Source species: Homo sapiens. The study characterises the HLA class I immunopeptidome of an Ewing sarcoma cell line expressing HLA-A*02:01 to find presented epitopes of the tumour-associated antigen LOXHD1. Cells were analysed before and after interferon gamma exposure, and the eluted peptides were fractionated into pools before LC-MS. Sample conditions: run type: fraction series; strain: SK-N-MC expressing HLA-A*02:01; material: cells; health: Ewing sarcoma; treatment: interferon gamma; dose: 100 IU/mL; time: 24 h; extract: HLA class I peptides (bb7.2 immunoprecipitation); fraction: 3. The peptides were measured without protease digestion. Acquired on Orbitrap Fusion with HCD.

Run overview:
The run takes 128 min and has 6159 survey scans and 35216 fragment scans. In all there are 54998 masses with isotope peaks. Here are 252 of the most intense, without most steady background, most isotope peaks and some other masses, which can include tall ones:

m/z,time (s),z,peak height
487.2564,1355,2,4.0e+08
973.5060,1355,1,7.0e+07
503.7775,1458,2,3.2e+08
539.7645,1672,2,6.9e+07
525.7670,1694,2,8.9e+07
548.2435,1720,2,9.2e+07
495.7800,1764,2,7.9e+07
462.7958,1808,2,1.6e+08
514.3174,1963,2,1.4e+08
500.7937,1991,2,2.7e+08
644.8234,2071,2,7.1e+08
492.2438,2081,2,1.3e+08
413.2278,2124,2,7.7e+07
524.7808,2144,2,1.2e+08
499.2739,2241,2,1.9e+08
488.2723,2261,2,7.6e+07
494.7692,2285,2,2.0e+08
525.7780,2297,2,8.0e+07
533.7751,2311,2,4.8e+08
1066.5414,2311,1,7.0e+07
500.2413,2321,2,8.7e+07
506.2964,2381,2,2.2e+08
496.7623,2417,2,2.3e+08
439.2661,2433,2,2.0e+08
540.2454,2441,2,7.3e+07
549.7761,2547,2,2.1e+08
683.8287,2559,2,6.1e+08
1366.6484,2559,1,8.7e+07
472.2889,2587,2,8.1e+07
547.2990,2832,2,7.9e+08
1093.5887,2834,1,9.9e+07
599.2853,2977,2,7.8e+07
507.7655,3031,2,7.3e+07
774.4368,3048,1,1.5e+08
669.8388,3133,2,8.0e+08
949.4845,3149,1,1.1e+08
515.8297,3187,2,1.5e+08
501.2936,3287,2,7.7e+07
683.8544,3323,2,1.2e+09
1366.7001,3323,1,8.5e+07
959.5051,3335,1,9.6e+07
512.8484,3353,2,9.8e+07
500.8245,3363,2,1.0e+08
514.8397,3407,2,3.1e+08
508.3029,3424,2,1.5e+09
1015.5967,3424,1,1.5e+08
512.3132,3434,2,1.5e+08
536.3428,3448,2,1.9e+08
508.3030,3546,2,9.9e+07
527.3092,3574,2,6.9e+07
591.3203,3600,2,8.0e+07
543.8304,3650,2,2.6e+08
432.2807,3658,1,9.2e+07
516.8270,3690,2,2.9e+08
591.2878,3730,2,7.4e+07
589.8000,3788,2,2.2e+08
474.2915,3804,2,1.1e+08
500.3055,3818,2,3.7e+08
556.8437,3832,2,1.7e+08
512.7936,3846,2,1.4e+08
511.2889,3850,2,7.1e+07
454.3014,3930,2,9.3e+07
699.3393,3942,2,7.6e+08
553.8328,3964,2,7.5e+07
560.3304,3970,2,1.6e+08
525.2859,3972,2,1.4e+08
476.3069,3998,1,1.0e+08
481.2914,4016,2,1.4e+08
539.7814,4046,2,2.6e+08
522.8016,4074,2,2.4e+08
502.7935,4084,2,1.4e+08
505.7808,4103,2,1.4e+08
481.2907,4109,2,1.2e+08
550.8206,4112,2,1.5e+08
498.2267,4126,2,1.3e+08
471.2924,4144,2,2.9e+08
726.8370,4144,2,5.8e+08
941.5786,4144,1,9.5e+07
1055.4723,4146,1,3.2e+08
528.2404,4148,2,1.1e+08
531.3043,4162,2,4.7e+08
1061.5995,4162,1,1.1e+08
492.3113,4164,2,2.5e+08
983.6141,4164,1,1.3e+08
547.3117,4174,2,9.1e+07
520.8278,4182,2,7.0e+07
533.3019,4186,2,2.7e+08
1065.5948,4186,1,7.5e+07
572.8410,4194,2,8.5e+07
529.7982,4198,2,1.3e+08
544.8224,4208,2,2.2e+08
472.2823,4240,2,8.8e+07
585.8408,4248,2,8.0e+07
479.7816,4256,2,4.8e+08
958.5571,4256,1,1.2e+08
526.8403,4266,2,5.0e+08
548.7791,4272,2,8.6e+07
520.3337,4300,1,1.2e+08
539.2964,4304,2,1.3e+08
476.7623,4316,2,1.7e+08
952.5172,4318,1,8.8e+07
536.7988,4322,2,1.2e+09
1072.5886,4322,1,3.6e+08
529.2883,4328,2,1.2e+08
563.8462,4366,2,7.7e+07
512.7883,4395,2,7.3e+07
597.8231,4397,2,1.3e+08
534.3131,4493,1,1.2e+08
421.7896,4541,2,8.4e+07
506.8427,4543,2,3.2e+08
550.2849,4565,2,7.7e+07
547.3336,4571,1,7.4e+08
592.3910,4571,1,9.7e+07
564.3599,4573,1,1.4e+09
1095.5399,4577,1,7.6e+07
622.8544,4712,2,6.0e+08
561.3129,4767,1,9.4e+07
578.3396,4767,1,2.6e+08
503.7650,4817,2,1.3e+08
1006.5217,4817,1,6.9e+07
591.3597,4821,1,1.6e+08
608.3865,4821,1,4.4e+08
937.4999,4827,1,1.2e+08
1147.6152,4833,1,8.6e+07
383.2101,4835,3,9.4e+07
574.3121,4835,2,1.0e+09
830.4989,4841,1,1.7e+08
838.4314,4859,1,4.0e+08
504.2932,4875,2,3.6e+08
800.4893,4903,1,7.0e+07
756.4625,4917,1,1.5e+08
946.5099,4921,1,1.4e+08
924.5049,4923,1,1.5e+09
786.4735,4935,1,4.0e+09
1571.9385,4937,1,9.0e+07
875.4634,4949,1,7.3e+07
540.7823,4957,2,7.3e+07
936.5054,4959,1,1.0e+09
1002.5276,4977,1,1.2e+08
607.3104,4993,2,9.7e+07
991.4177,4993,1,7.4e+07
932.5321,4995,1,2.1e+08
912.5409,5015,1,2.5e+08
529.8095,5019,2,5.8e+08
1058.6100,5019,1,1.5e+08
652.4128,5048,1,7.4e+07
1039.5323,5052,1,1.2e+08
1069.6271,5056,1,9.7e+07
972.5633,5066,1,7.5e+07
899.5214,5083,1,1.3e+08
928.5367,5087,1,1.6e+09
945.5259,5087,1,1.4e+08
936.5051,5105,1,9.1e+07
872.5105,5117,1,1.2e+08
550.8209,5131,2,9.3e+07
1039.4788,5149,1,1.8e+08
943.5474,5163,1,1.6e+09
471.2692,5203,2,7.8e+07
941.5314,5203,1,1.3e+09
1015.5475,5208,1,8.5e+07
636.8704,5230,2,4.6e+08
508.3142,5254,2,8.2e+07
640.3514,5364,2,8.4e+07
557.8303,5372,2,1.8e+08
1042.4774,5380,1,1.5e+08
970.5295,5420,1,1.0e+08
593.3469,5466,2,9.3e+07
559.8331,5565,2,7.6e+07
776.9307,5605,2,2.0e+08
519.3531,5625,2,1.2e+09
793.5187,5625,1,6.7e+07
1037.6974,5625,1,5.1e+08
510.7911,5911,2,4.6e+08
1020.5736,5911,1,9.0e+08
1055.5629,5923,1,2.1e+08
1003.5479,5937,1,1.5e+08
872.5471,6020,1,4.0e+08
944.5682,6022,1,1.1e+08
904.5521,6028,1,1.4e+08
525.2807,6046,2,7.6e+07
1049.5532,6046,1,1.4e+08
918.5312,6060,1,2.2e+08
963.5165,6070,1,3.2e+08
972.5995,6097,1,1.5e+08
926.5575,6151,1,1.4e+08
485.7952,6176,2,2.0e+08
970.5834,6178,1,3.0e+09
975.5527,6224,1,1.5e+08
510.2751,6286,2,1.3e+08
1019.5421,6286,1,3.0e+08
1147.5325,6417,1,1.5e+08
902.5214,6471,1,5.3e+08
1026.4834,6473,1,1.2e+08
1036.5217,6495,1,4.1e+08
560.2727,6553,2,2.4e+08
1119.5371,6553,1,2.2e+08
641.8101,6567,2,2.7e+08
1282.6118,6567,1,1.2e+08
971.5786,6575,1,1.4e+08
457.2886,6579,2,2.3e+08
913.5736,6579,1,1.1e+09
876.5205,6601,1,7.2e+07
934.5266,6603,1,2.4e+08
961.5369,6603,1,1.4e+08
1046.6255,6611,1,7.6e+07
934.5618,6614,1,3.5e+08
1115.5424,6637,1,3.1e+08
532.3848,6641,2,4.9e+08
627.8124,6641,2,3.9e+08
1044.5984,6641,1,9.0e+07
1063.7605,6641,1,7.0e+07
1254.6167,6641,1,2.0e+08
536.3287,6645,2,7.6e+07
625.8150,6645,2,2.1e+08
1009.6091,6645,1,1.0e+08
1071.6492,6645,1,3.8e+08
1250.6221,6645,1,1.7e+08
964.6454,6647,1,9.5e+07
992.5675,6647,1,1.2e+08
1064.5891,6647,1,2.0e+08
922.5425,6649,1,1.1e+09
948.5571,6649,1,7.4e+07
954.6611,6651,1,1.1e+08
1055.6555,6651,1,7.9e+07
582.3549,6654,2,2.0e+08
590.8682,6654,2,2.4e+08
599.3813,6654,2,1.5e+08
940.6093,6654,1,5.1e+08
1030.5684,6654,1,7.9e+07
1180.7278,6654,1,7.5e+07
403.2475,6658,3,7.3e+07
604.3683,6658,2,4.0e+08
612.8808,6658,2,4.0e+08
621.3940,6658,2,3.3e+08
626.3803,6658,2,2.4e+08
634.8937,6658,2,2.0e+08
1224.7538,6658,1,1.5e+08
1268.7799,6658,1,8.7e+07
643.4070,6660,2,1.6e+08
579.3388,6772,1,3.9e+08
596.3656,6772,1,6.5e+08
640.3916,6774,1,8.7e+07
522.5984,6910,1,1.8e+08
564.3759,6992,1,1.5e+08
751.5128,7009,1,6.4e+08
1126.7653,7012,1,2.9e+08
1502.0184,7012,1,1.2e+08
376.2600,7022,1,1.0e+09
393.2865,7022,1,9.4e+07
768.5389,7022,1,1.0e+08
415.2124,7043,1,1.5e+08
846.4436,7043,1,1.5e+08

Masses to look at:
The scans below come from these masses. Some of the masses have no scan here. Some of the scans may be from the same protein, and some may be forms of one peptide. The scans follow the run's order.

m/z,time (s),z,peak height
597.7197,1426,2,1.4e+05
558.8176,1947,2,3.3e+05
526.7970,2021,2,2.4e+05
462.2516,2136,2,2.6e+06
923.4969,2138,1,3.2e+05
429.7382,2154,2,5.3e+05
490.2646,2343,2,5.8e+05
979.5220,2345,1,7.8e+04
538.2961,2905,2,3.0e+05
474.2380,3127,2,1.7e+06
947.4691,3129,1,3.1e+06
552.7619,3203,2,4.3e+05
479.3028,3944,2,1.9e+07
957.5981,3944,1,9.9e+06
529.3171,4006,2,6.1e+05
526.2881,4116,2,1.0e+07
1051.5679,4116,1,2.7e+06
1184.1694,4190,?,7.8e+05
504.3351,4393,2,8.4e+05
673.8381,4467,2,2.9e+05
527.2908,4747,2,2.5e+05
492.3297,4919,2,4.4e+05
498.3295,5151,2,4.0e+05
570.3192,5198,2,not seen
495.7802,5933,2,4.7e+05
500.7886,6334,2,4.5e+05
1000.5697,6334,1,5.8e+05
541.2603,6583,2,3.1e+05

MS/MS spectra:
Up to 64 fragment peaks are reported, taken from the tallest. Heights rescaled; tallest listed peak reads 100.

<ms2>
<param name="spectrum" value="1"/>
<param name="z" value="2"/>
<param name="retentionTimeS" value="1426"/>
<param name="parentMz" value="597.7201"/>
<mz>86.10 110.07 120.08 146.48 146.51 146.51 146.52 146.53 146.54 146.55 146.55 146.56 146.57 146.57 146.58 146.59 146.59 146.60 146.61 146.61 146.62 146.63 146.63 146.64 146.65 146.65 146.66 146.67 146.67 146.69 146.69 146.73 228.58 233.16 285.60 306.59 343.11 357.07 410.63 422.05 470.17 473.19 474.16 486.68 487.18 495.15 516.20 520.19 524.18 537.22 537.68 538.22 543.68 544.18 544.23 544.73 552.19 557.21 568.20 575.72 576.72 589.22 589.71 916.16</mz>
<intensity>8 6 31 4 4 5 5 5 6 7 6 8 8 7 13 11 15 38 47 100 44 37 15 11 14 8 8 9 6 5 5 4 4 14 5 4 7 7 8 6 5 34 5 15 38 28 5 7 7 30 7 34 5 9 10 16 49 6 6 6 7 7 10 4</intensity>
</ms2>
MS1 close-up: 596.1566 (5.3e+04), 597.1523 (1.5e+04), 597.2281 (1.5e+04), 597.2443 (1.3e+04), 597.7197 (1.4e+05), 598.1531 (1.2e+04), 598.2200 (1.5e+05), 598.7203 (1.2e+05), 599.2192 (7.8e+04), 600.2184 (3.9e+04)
Suggested sequence: unknown

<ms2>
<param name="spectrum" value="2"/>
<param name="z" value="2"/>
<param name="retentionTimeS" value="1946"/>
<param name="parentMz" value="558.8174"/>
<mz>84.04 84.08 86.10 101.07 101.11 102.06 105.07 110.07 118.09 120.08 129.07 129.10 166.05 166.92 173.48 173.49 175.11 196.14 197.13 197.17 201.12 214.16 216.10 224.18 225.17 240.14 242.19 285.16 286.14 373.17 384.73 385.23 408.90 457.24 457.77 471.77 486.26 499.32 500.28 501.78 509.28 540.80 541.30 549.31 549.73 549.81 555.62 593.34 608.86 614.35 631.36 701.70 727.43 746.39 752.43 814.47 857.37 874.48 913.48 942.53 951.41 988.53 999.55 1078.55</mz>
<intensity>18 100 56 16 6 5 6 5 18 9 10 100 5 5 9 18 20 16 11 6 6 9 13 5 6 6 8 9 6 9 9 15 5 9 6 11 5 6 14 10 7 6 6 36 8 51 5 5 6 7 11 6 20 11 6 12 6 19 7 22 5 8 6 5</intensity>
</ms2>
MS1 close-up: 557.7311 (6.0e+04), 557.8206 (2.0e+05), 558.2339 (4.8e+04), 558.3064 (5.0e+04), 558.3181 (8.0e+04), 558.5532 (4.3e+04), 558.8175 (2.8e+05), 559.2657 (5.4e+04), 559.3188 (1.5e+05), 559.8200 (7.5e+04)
Suggested sequence: KLKEDISQGV
Est. probability: 99%
Source protein: U4/U6 small nuclear ribonucleoprotein Prp3 (PRPF3, O43395)
Annotation: 84.04 imm. E-H2O; 84.08 imm. K-NH3; 86.10 imm. L/I; 101.07 imm. Q; 101.11 a1; 102.06 imm. E; 118.09 y1; 175.11 y2; 224.18 b2-H2O; 242.19 b2; 285.16 y3-H2O; 286.14 y3-NH3; 373.17 y4-NH3; 471.77 b8 2+; 486.26 y5-NH3; 499.32 b4; 500.28 b9 2+; 549.81 precursor-H2O 2+; 614.35 b5; 727.43 b6; 814.47 b7; 942.53 b8; 988.53 y9; 999.55 b9

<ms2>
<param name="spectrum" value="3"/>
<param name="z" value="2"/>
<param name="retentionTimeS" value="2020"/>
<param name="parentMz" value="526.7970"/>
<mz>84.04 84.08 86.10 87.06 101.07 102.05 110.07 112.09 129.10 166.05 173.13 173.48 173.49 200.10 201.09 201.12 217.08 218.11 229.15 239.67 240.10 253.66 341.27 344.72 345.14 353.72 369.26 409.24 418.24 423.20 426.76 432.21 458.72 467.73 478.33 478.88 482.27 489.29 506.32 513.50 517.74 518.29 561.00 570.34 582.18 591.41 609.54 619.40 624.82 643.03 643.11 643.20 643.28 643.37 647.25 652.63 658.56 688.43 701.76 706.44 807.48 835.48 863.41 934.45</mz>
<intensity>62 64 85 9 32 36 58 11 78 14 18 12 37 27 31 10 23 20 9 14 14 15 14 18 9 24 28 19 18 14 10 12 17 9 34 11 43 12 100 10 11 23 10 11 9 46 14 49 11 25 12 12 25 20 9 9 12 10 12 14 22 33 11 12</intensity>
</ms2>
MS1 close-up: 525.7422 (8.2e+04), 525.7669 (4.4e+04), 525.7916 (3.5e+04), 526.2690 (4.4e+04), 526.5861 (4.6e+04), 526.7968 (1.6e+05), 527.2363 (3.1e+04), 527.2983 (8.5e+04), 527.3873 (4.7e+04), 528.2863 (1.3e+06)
Suggested sequence: RLVHISEQA
Est. probability: 99%
Source protein: Period circadian protein homolog 3 (PER3, P56645)
Annotation: 84.04 imm. E-H2O; 86.10 imm. L/I; 101.07 imm. Q; 102.05 imm. E; 110.07 imm. H; 112.09 imm. R-NH3; 173.13 internal IS-CO; 200.10 y2-H2O; 201.09 y2-NH3; 201.12 internal IS; 217.08 internal SE; 218.11 y2; 253.66 b4 2+; 341.27 a3; 344.72 b6-H2O 2+; 345.14 internal SEQ; 353.72 b6 2+; 369.26 b3; 409.24 b7-H2O 2+; 418.24 b7 2+; 478.33 a4; 482.27 b8 2+; 489.29 b4-NH3; 506.32 b4; 518.29 precursor-NH3 2+; 591.41 a5; 619.40 b5; 688.43 b6-H2O; 706.44 b6; 807.48 a7; 835.48 b7

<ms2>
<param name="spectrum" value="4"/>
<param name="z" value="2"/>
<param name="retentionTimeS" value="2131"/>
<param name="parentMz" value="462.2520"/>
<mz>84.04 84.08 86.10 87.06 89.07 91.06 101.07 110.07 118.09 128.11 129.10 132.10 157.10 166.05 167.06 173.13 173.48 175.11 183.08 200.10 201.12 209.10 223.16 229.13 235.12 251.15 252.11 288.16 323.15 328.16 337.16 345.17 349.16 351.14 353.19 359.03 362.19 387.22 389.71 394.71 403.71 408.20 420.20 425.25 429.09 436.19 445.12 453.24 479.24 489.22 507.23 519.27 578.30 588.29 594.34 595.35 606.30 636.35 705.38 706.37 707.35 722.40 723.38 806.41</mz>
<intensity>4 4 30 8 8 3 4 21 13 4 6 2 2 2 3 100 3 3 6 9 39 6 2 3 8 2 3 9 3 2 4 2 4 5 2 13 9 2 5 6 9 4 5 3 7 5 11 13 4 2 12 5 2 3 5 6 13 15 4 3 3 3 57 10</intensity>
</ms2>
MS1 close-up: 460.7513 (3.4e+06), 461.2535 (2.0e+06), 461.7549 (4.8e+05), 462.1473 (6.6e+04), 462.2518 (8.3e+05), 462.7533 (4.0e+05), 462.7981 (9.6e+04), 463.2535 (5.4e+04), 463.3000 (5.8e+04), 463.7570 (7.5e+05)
Suggested sequence: SLSPNHAVV
Est. probability: 99%
Source protein: UDP-N-acetylglucosamine--peptide N-acetylglucosaminyltransferase 110 kDa subunit (OGT, O15294)
Annotation: 86.10 imm. L/I; 87.06 imm. N; 110.07 imm. H; 118.09 y1; 173.13 a2; 201.12 b2; 209.10 internal HA; 252.11 internal NH; 288.16 b3; 323.15 internal NHA; 345.17 b7-H2O 2+; 349.16 internal PNH; 353.19 y7-H2O 2+; 362.19 y7 2+; 394.71 b8-H2O 2+; 403.71 b8 2+; 420.20 internal PNHA; 425.25 y4; 436.19 internal SPNH; 453.24 precursor-H2O 2+; 519.27 internal PNHAV; 636.35 y6; 707.35 b7; 723.38 y7; 806.41 b8

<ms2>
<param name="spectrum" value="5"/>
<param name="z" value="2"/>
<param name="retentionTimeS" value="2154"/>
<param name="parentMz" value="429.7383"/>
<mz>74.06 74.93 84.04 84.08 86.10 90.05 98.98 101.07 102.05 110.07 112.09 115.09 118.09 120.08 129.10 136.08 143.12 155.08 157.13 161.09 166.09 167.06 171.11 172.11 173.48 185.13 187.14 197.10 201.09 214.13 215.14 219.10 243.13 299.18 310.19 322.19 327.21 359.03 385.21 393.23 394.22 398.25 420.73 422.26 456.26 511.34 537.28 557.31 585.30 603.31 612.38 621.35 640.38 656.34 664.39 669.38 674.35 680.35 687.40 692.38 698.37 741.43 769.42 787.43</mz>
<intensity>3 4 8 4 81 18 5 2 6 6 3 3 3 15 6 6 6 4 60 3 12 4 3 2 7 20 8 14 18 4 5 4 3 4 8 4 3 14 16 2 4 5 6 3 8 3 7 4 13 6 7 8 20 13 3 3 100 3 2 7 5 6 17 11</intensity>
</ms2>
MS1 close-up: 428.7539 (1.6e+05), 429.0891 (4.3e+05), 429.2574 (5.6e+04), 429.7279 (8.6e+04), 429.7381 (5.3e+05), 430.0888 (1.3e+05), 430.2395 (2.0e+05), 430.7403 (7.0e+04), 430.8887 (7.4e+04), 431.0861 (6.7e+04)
Suggested sequence: ALGRLEEA
Est. probability: 99%
Source protein: UDP-N-acetylglucosamine--peptide N-acetylglucosaminyltransferase 110 kDa subunit (OGT, O15294)
Annotation: 84.04 imm. E-H2O; 86.10 imm. L/I; 90.05 y1; 102.05 imm. E; 112.09 imm. R-NH3; 143.12 internal LG-CO; 157.13 a2; 171.11 internal LG; 185.13 b2; 201.09 y2-H2O; 214.13 internal GR; 215.14 internal LE-CO; 219.10 y2; 243.13 internal LE; 327.21 internal LGR; 385.21 b7 2+; 394.22 y7 2+; 398.25 b4; 420.73 precursor-H2O 2+; 456.26 internal GRLE; 511.34 b5; 612.38 a6; 640.38 b6; 656.34 y6-H2O; 674.35 y6; 741.43 a7; 769.42 b7; 787.43 y7

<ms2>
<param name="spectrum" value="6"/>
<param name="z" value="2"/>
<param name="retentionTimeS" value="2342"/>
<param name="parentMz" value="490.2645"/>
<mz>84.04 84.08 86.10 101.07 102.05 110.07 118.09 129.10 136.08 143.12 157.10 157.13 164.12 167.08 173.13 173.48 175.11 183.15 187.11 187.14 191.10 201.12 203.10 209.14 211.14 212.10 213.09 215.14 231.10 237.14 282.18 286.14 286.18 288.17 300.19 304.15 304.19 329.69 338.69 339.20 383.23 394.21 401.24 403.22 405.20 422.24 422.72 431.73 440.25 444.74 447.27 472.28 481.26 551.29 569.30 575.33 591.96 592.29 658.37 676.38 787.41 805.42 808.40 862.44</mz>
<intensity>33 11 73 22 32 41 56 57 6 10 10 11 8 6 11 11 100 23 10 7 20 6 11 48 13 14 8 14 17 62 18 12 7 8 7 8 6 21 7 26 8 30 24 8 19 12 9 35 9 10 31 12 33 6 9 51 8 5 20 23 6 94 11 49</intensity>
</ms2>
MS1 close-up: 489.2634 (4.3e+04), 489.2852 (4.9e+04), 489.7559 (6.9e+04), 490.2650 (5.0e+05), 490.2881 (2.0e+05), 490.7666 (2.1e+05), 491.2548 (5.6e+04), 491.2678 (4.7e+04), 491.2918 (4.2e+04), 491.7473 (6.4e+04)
Suggested sequence: HVPIQTEGV
Est. probability: 99%
Source protein: Protein TASOR 2 (TASOR2, Q5VWN6)
Annotation: 84.04 imm. E-H2O; 86.10 imm. L/I; 101.07 imm. Q; 102.05 imm. E; 110.07 imm. H; 118.09 y1; 157.10 y2-H2O; 175.11 y2; 183.15 internal PI-CO; 203.10 internal TE-CO; 209.14 a2; 211.14 internal PI; 213.09 internal TE-H2O; 231.10 internal TE; 237.14 b2; 286.14 y3-H2O; 288.17 b5 2+; 304.15 y3; 329.69 b6-H2O 2+; 338.69 b6 2+; 339.20 internal PIQ; 394.21 b7-H2O 2+; 403.22 b7 2+; 405.20 y4; 422.72 b8-H2O 2+; 431.73 b8 2+; 440.25 internal PIQT; 447.27 b4; 481.26 precursor-H2O 2+; 569.30 internal PIQTE; 575.33 b5; 658.37 b6-H2O; 676.38 b6; 787.41 b7-H2O; 805.42 b7; 862.44 b8

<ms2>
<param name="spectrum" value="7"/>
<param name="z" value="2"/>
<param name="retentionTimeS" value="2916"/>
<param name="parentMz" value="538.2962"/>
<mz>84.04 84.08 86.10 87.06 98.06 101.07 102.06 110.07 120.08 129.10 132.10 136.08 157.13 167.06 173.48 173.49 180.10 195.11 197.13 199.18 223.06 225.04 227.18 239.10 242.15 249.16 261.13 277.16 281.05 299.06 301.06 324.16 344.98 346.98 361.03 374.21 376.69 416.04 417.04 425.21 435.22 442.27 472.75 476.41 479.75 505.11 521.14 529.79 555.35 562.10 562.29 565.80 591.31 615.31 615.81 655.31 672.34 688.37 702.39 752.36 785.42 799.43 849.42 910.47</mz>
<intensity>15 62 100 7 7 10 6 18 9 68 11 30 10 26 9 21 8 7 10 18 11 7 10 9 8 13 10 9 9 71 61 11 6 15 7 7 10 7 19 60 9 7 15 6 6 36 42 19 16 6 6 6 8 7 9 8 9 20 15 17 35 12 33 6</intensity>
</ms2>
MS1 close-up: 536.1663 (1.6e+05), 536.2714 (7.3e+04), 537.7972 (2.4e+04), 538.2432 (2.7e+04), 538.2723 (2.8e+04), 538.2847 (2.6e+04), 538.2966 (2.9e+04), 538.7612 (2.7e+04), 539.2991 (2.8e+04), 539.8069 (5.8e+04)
Suggested sequence: LLM[+15.9949]SLQNQL
Est. probability: 50%
Source protein: Centrosomal protein of 70 kDa (CEP70, Q8NHQ1), if the peptide is right
Annotation: 84.04 imm. Q-NH3; 86.10 imm. L/I; 87.06 imm. N; 101.07 imm. Q; 132.10 y1; 199.18 a2; 227.18 b2; 242.15 y2-H2O; 374.21 y3; 529.79 precursor-NH3 2+; 702.39 b6; 785.42 y7-CH4SO; 849.42 y7

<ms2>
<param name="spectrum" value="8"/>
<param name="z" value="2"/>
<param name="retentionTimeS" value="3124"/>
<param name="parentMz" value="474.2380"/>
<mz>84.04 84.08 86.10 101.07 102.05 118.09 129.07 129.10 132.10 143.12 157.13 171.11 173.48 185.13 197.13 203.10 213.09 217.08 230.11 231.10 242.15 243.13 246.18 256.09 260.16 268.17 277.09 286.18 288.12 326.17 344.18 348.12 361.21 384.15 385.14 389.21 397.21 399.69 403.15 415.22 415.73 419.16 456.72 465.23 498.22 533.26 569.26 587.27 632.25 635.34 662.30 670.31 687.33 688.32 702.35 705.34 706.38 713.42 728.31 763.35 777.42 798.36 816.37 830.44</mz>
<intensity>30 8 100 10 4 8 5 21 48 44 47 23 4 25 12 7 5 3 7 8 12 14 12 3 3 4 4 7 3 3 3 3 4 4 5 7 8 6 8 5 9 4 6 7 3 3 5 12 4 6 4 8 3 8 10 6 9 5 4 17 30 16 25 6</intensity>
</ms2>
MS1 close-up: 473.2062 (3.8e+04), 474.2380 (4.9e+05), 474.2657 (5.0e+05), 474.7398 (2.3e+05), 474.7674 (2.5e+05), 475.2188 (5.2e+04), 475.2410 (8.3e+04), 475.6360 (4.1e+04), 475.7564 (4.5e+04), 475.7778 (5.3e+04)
Suggested sequence: ALTEGDTQL
Est. probability: 99%
Source protein: Twisted gastrulation protein homolog 1 (TWSG1, Q9GZX9)
Annotation: 84.04 imm. E-H2O; 86.10 imm. L/I; 101.07 imm. Q; 102.05 imm. E; 132.10 y1; 157.13 a2; 185.13 b2; 203.10 internal TE-CO; 213.09 internal TE-H2O; 217.08 internal DT; 230.11 internal TQ; 231.10 internal TE; 243.13 y2-NH3; 260.16 y2; 268.17 b3-H2O; 286.18 b3; 288.12 internal TEG; 344.18 y3-NH3; 361.21 y3; 397.21 b4-H2O; 403.15 internal TEGD; 415.22 b4; 465.23 precursor-H2O 2+; 533.26 y5; 569.26 b6-H2O; 587.27 b6; 662.30 y6; 670.31 b7-H2O; 688.32 b7; 763.35 y7; 798.36 b8-H2O; 816.37 b8
Apparently also in the isolation window: GLAAM[+15.9949]ELKV [z=2] - 118.09 y1; 171.11 b2; 242.15 b3; 246.18 y2; 635.34 y5; 702.35 b7; 706.38 y6; 777.42 y7; 830.44 b8

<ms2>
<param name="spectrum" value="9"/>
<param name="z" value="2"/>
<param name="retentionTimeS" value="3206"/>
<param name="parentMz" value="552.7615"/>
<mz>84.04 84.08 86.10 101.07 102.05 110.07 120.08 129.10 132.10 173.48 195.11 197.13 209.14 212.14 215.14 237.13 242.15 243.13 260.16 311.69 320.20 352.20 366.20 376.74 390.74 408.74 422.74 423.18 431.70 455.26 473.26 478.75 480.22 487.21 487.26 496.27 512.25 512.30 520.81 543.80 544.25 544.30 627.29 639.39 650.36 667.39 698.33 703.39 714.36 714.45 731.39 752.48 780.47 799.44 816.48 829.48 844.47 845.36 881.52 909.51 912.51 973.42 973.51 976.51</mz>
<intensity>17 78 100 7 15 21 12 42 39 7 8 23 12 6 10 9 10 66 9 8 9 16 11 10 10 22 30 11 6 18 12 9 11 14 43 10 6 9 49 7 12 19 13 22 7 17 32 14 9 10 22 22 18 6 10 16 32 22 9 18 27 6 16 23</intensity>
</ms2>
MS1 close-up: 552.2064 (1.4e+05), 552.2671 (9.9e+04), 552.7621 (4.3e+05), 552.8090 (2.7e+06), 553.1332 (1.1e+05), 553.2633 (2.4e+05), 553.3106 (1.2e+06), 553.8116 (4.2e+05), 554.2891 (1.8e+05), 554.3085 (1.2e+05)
Suggested sequence: HVQDFAM[+15.9949]QL
Est. probability: 99%
Source protein: THAP domain-containing protein 7 (THAP7, Q9BT49)
Annotation: 84.04 imm. Q-NH3; 86.10 imm. L/I; 101.07 imm. Q; 110.07 imm. H; 120.08 imm. F; 132.10 y1; 209.14 a2; 237.13 b2; 242.15 y2-H2O; 243.13 y2-NH3; 260.16 y2; 423.18 b7 2+; 480.22 b4; 487.21 b8 2+; 544.25 precursor-NH3 2+; 627.29 b5; 698.33 b6; 845.36 b7; 973.42 b8
Apparently also in the isolation window: KM[+15.9949]DRALLEL [z=2] - 714.45 y6; 731.39 b6; 829.48 y7; 844.47 b7; 973.51 b8; 976.51 y8

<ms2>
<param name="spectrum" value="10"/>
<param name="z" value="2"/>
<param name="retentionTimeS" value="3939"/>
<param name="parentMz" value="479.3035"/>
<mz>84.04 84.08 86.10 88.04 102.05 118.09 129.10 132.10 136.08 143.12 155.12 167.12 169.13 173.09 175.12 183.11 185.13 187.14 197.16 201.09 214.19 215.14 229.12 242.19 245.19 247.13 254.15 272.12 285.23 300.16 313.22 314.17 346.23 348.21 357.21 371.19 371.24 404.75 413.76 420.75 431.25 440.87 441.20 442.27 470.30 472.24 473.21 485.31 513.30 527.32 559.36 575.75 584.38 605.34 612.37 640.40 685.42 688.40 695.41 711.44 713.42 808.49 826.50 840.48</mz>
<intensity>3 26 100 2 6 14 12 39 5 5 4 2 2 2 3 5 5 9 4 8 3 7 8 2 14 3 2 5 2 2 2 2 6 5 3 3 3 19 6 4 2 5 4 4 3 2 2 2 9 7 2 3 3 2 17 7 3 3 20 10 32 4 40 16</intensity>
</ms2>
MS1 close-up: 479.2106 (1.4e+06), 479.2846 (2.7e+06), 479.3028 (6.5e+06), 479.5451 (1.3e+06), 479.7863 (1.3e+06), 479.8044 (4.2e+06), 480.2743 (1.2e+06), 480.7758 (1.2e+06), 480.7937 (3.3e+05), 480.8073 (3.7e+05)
Suggested sequence: KIAEAVTLI
Est. probability: 99%
Source protein: Zinc finger BED domain-containing protein 5 (ZBED5, Q49AG3)
Annotation: 84.04 imm. E-H2O; 84.08 imm. K-NH3; 86.10 imm. L/I; 102.05 imm. E; 132.10 y1; 173.09 internal AE-CO; 185.13 internal IA; 187.14 internal TL-CO; 201.09 internal AE; 214.19 a2; 215.14 internal TL; 242.19 b2; 245.19 y2; 272.12 internal AEA; 285.23 a3; 300.16 internal EAV; 313.22 b3; 314.17 internal IAE; 346.23 y3; 348.21 b7-H2O 2+; 357.21 b7 2+; 371.19 internal AEAV; 404.75 b8-H2O 2+; 413.76 b8 2+; 442.27 b4; 470.30 precursor-H2O 2+; 485.31 a5; 513.30 b5; 584.38 a6; 612.37 b6; 685.42 a7; 695.41 b7-H2O; 713.42 b7; 808.49 b8-H2O; 826.50 b8

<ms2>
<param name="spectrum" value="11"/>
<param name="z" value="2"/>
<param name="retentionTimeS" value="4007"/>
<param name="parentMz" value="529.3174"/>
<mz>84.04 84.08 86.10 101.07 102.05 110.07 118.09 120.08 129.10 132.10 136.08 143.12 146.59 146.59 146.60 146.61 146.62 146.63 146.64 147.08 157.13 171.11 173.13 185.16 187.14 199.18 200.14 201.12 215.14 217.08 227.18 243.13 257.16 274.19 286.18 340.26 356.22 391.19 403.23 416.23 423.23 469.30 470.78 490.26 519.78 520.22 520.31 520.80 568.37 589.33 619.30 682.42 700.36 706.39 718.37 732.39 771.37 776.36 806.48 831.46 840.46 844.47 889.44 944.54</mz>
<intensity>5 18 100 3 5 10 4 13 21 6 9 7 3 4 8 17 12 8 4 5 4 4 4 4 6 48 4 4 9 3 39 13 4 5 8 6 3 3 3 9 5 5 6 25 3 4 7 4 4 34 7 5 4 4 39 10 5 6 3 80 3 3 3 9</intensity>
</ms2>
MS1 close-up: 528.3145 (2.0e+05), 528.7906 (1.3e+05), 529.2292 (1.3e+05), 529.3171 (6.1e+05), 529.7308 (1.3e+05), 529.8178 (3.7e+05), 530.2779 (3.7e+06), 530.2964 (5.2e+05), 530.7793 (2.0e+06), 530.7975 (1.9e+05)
Suggested sequence: LLLEVSERV
Est. probability: 99%
Source protein: Prolyl 3-hydroxylase 3 (P3H3, Q8IVL6)
Annotation: 84.04 imm. E-H2O; 86.10 imm. L/I; 102.05 imm. E; 118.09 y1; 199.18 a2; 215.14 internal LE-CO; 217.08 internal SE; 227.18 b2; 243.13 internal LE; 257.16 y2-NH3; 274.19 y2; 340.26 b3; 356.22 internal LLE; 403.23 y3; 416.23 y7 2+; 469.30 b4; 470.78 b8 2+; 490.26 y4; 520.31 precursor-H2O 2+; 520.80 precursor-NH3 2+; 568.37 b5; 589.33 y5; 700.36 y6-H2O; 718.37 y6; 831.46 y7; 944.54 y8

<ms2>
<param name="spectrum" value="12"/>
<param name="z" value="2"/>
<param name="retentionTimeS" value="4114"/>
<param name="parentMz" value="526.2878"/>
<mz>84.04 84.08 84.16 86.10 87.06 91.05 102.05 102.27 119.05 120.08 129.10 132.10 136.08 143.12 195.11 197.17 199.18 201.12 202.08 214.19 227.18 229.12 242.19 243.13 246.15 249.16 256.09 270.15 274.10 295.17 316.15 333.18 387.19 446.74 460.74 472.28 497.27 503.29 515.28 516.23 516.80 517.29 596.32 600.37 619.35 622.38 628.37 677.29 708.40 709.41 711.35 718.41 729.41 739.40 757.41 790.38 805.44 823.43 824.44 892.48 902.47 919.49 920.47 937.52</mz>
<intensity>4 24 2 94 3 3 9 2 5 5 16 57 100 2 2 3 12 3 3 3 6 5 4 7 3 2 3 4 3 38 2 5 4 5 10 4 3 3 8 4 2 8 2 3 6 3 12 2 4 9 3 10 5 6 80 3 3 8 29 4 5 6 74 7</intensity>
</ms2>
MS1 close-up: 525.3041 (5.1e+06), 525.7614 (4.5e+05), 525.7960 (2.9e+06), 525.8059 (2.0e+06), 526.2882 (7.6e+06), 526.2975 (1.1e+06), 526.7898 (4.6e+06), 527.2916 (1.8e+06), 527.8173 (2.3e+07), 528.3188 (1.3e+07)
Suggested sequence: KLGTDLEYL
Est. probability: 99%
Source protein: UDP-N-acetylglucosamine--peptide N-acetylglucosaminyltransferase 110 kDa subunit (OGT, O15294)
Annotation: 84.04 imm. E-H2O; 84.08 imm. K-NH3; 86.10 imm. L/I; 102.05 imm. E; 132.10 y1; 136.08 imm. Y; 201.12 internal DL-CO; 214.19 a2; 229.12 internal DL; 242.19 b2; 243.13 internal LE; 256.09 internal GTD-H2O; 274.10 internal GTD; 295.17 y2; 387.19 internal LGTD; 460.74 b8 2+; 497.27 b5-H2O; 515.28 b5; 517.29 precursor-H2O 2+; 600.37 a6; 628.37 b6; 729.41 a7; 739.40 b7-H2O; 757.41 b7; 892.48 a8; 902.47 b8-H2O; 920.47 b8

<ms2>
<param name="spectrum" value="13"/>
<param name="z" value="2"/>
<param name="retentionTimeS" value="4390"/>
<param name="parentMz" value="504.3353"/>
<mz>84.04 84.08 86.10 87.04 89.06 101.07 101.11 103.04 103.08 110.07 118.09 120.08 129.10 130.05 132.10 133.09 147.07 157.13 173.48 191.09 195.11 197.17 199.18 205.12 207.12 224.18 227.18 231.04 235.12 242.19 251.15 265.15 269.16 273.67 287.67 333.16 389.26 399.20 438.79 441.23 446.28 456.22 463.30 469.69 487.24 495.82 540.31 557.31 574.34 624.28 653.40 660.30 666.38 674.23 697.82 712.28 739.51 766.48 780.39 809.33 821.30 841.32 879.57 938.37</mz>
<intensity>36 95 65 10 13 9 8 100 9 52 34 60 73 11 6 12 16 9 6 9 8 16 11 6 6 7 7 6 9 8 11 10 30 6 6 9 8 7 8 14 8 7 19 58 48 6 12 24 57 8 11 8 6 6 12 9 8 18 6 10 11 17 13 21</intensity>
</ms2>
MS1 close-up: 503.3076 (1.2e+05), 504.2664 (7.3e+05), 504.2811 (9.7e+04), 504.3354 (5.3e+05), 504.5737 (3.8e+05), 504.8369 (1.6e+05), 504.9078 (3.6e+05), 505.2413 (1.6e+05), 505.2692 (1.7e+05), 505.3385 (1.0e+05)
Suggested sequence: KLLLGTLHL
Est. probability: 98%
Source protein: Negative elongation factor A (NELFA, Q9H3P2)
Annotation: 84.08 imm. K-NH3; 86.10 imm. L/I; 101.11 a1; 110.07 imm. H; 132.10 y1; 224.18 b2-H2O; 242.19 b2; 251.15 y2-H2O; 269.16 y2; 438.79 b8 2+; 495.82 precursor-NH3 2+; 540.31 y5; 653.40 y6; 739.51 b7; 766.48 y7; 879.57 y8

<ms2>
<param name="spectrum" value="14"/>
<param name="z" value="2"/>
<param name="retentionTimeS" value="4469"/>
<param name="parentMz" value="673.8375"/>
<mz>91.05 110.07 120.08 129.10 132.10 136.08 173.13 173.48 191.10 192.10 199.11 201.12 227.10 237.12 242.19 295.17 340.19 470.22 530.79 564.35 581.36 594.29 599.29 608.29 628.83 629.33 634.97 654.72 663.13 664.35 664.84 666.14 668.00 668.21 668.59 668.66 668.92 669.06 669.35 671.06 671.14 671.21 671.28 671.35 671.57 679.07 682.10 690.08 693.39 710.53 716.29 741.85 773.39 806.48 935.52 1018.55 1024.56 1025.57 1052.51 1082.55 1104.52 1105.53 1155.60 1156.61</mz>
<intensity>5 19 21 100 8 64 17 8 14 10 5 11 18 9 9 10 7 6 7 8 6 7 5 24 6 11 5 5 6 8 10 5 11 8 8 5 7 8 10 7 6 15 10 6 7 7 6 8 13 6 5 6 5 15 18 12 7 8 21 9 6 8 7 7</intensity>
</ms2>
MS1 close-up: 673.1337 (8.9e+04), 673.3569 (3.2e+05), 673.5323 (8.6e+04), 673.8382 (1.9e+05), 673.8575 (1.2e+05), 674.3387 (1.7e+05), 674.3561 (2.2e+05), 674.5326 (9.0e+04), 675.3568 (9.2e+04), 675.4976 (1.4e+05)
Suggested sequence: YTM[+15.9949]ELERLYL
Est. probability: 99%
Source protein: UDP-N-acetylglucosamine--peptide N-acetylglucosaminyltransferase 110 kDa subunit (OGT, O15294)
Annotation: 132.10 y1; 136.08 imm. Y; 237.12 a2; 295.17 y2; 470.22 b7 2+; 564.35 y4; 599.29 b9-H2O 2+; 608.29 b9 2+; 693.39 y5; 806.48 y6; 935.52 y7; 1018.55 y8-CH4SO; 1052.51 b8; 1082.55 y8

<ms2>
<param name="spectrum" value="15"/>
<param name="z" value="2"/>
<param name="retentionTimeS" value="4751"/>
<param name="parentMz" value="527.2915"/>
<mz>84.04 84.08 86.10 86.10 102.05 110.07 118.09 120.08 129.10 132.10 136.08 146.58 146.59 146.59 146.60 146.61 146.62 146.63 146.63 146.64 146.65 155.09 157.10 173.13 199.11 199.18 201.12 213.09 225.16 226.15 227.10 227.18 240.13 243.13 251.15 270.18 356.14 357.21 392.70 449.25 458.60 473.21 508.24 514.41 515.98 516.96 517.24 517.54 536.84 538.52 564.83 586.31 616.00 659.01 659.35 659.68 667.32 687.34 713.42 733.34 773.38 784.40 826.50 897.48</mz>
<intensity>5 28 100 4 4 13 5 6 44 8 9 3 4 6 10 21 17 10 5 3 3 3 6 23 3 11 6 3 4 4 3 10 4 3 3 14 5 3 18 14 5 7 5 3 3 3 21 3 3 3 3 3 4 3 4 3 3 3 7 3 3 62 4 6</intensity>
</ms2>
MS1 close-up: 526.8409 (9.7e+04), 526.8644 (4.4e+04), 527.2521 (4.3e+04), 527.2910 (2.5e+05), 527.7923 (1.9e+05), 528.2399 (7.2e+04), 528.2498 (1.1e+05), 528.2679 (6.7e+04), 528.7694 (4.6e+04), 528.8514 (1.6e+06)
Suggested sequence: not identified

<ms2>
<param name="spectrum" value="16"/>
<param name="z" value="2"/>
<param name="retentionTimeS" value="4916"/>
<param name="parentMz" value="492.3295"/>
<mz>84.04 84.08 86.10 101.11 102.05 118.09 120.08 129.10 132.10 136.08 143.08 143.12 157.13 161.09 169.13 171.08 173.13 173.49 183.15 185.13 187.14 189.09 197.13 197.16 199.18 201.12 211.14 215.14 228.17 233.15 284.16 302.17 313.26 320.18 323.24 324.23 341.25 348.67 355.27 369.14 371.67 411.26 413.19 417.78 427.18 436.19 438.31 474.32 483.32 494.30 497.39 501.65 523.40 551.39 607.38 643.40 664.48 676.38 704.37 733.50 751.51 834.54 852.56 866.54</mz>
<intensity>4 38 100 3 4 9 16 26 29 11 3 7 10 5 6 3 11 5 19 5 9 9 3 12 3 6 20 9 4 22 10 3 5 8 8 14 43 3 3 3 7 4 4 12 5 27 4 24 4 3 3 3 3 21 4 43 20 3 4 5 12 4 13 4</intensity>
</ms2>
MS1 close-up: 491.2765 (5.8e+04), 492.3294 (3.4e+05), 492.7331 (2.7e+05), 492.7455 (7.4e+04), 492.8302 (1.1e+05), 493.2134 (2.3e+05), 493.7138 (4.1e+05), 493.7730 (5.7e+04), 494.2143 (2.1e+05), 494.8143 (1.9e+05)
Suggested sequence: KVIPILSTL
Est. probability: 99%
Source protein: Protein TASOR 2 (TASOR2, Q5VWN6)
Annotation: 84.08 imm. K-NH3; 86.10 imm. L/I; 101.11 a1; 132.10 y1; 161.09 internal ST-CO; 171.08 internal ST-H2O; 173.13 internal LS-CO; 189.09 internal ST; 201.12 internal LS; 211.14 b2-NH3; 215.14 y2-H2O; 228.17 b2; 233.15 y2; 302.17 y3-H2O; 313.26 a3; 320.18 y3; 323.24 b3-H2O; 324.23 b3-NH3; 341.25 b3; 411.26 internal PILS; 417.78 b8-H2O 2+; 438.31 b4; 483.32 precursor-H2O 2+; 523.40 a5; 551.39 b5; 643.40 y6; 664.48 b6; 733.50 b7-H2O; 751.51 b7; 834.54 b8-H2O; 852.56 b8

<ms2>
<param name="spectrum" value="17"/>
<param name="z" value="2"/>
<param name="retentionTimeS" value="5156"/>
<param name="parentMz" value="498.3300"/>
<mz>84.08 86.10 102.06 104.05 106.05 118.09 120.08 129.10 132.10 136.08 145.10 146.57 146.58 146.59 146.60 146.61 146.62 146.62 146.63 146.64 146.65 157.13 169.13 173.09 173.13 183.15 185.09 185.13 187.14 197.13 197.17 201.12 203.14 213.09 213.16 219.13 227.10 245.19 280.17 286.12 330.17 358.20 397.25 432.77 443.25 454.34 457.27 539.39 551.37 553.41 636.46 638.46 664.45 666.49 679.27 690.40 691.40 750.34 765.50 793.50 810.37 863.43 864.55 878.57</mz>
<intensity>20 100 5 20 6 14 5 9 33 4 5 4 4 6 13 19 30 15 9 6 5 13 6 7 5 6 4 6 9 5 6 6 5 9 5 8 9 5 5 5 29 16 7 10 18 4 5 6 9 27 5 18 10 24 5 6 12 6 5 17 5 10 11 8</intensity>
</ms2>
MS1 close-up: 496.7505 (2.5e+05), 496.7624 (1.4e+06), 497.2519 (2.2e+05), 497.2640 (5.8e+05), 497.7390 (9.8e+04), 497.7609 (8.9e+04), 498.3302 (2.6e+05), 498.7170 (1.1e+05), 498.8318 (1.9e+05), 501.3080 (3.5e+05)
Suggested sequence: KLVLVLPDV
Est. probability: 99%
Source protein: Germinal-center associated nuclear protein (MCM3AP, O60318)
Annotation: 84.08 imm. K-NH3; 86.10 imm. L/I; 118.09 y1; 330.17 y3; 443.25 y4; 454.34 b4; 553.41 b5; 666.49 b6; 878.57 b8

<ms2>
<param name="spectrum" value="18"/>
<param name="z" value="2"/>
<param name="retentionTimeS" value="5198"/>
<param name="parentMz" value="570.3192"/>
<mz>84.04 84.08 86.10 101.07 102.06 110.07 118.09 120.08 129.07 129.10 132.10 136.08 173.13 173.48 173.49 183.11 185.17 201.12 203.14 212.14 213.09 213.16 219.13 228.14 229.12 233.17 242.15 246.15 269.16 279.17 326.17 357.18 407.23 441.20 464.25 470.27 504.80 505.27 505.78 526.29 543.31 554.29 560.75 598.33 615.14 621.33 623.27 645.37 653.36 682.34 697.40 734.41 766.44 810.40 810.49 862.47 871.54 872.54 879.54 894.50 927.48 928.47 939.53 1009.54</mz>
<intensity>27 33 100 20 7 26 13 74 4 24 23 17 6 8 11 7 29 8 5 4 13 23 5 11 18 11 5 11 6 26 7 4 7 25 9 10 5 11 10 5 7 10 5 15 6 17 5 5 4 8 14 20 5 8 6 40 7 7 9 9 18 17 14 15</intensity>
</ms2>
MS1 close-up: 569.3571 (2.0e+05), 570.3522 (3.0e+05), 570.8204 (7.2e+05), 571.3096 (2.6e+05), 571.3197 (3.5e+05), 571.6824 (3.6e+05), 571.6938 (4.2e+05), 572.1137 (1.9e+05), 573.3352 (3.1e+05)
Suggested sequence: IVPDLDLQQV
Est. probability: 95%
Source protein: MORC family CW-type zinc finger protein 3 (MORC3, Q14149)
Annotation: 84.04 imm. Q-NH3; 86.10 imm. L/I; 101.07 imm. Q; 118.09 y1; 185.17 a2; 213.16 b2; 228.14 y2-H2O; 229.12 y2-NH3; 246.15 y2; 326.17 internal PDL; 357.18 y3-NH3; 407.23 b4-H2O; 441.20 internal PDLD; 554.29 internal PDLDL; 653.36 b6; 682.34 internal PDLDLQ; 766.44 b7; 894.50 b8; 927.48 y8

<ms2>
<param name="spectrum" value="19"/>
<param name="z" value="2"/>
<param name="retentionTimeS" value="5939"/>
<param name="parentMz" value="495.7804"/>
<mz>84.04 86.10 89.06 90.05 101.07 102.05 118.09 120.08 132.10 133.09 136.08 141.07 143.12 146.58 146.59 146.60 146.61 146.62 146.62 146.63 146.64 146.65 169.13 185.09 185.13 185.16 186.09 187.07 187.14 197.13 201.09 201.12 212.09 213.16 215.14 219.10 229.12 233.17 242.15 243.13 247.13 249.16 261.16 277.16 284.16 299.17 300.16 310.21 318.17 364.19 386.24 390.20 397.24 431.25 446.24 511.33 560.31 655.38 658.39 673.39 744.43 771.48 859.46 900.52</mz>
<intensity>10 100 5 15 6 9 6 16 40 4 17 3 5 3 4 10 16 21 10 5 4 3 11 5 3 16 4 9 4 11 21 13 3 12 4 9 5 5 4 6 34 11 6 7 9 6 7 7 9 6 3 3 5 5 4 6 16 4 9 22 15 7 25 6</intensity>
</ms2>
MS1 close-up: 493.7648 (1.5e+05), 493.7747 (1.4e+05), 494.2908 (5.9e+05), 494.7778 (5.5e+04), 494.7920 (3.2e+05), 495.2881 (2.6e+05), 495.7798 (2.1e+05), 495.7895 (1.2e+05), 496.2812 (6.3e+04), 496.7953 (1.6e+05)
Suggested sequence: YLSPVLADL
Est. probability: 99%
Source protein: Ribosome-releasing factor 2, mitochondrial (GFM2, Q969S9)
Annotation: 86.10 imm. L/I; 132.10 y1; 136.08 imm. Y; 169.13 internal PV-CO; 185.09 internal SP; 185.13 internal LA; 185.16 internal VL-CO; 187.07 internal AD; 197.13 internal PV; 201.12 internal LS; 213.16 internal VL; 229.12 y2-H2O; 247.13 y2; 249.16 a2; 277.16 b2; 284.16 internal SPV; 300.16 y3-H2O; 310.21 internal PVL; 318.17 y3; 364.19 b3; 397.24 internal LSPV; 431.25 y4; 560.31 b5; 655.38 b6-H2O; 673.39 b6; 744.43 b7; 859.46 b8

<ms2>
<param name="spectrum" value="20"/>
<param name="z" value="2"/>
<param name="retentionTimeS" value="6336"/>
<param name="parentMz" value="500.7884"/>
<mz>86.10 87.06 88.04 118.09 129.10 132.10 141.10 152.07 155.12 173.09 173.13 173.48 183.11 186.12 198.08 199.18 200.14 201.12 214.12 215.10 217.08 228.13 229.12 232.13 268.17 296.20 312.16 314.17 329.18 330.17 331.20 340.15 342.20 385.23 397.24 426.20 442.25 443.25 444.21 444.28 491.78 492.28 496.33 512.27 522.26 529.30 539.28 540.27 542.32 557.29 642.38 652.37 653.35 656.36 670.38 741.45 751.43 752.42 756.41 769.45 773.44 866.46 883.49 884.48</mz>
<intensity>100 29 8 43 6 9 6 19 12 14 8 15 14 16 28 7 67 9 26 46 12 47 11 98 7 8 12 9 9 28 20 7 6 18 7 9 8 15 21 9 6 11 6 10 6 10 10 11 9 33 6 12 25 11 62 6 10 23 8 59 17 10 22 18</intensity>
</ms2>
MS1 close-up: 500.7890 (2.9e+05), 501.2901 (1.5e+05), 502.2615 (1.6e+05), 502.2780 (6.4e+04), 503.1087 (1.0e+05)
Suggested sequence: NLTDLLVNV
Est. probability: 99%
Source protein: Vascular endothelial growth factor receptor 3 (FLT4, P35916)
Annotation: 86.10 imm. L/I; 87.06 a1; 88.04 imm. D; 118.09 y1; 200.14 a2; 201.12 internal DL-CO; 214.12 y2-H2O; 215.10 y2-NH3; 217.08 internal TD; 228.13 b2; 229.12 internal DL; 232.13 y2; 312.16 b3-NH3; 314.17 y3-NH3; 329.18 b3; 330.17 internal LTD; 331.20 y3; 342.20 internal DLL; 426.20 b4-H2O; 443.25 internal LTDL; 444.21 b4; 444.28 y4; 491.78 precursor-H2O 2+; 492.28 precursor-NH3 2+; 529.30 a5; 539.28 b5-H2O; 540.27 b5-NH3; 557.29 b5; 642.38 a6; 652.37 b6-H2O; 653.35 b6-NH3; 670.38 b6; 741.45 a7; 751.43 b7-H2O; 752.42 b7-NH3; 756.41 y7-NH3; 769.45 b7; 773.44 y7; 866.46 b8-NH3; 883.49 b8

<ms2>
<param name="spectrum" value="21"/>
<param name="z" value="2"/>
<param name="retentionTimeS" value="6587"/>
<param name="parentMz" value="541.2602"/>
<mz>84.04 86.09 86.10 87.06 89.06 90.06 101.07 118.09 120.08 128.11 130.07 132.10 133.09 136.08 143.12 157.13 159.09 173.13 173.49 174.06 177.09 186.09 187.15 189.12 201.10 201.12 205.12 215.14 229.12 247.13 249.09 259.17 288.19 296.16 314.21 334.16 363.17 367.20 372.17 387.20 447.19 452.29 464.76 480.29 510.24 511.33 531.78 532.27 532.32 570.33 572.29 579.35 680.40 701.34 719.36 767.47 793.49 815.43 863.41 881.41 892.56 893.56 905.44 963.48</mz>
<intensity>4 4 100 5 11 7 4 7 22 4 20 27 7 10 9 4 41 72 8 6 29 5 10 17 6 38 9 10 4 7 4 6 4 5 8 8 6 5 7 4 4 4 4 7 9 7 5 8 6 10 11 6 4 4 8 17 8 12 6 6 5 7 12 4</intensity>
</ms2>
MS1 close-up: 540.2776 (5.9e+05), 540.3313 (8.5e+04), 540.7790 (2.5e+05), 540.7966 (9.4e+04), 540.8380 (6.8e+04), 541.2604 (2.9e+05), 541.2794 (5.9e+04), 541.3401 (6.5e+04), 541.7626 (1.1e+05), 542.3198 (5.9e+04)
Suggested sequence: SLWGQFWSA
Est. probability: 99%
Source protein: Protein strawberry notch homolog 2 (SBNO2, Q9Y2G9)
Annotation: 84.04 imm. Q-NH3; 86.10 imm. L/I; 90.06 y1; 101.07 imm. Q; 120.08 imm. F; 159.09 imm. W; 173.13 a2; 177.09 y2; 186.09 internal GQ; 201.12 b2; 334.16 internal FW; 363.17 y3; 372.17 internal WGQ; 387.20 b3; 510.24 y4; 572.29 b5; 701.34 b6-H2O; 719.36 b6; 881.41 y7; 905.44 b7

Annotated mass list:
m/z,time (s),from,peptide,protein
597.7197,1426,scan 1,unassigned,-
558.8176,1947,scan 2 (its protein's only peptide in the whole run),KLKEDISQGV,PRPF3 (rests on one peptide)
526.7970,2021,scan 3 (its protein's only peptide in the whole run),RLVHISEQA,PER3 (rests on one peptide)
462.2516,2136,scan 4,SLSPNHAVV,OGT
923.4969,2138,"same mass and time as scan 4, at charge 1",SLSPNHAVV,OGT
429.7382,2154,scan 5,ALGRLEEA,OGT
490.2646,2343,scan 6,HVPIQTEGV,TASOR2
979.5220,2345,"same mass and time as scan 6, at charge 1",HVPIQTEGV,TASOR2
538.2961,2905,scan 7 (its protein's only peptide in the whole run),LLM[+15.9949]SLQNQL (only a guess),"CEP70, if the peptide is right (rests on one peptide)"
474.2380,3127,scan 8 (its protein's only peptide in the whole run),ALTEGDTQL,TWSG1 (rests on one peptide)
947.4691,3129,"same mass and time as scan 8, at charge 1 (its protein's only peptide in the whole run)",ALTEGDTQL,TWSG1 (rests on one peptide)
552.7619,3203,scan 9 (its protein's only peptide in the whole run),HVQDFAM[+15.9949]QL,THAP7 (rests on one peptide)
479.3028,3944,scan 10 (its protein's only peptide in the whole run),KIAEAVTLI,ZBED5 (rests on one peptide)
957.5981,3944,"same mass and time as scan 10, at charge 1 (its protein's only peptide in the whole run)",KIAEAVTLI,ZBED5 (rests on one peptide)
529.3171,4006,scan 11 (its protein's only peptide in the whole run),LLLEVSERV,P3H3 (rests on one peptide)
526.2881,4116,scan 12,KLGTDLEYL,OGT
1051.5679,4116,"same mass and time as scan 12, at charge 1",KLGTDLEYL,OGT
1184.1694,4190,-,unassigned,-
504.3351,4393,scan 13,KLLLGTLHL,NELFA
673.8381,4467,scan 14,YTM[+15.9949]ELERLYL,OGT
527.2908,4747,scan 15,unassigned,-
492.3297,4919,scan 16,KVIPILSTL,TASOR2
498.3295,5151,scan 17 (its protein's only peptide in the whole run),KLVLVLPDV,MCM3AP (rests on one peptide)
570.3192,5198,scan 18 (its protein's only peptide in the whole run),IVPDLDLQQV,MORC3 (rests on one peptide)
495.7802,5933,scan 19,YLSPVLADL,GFM2
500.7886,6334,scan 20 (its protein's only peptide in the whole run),NLTDLLVNV,FLT4 (rests on one peptide)
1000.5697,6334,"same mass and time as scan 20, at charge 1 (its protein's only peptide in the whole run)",NLTDLLVNV,FLT4 (rests on one peptide)
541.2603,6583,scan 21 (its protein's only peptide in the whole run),SLWGQFWSA,SBNO2 (rests on one peptide)

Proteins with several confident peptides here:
- Scans 4, 5, 12 and 14: 4 peptides of UDP-N-acetylglucosamine--peptide N-acetylglucosaminyltransferase 110 kDa subunit (OGT, O15294). These scans cover residues 169-176, 253-261, 982-990 and 1012-1021 of its 1046 residues.
- Scans 6 and 16: 2 peptides of Protein TASOR 2 (TASOR2, Q5VWN6). These scans cover residues 176-184 and 1061-1069 of its 2430 residues.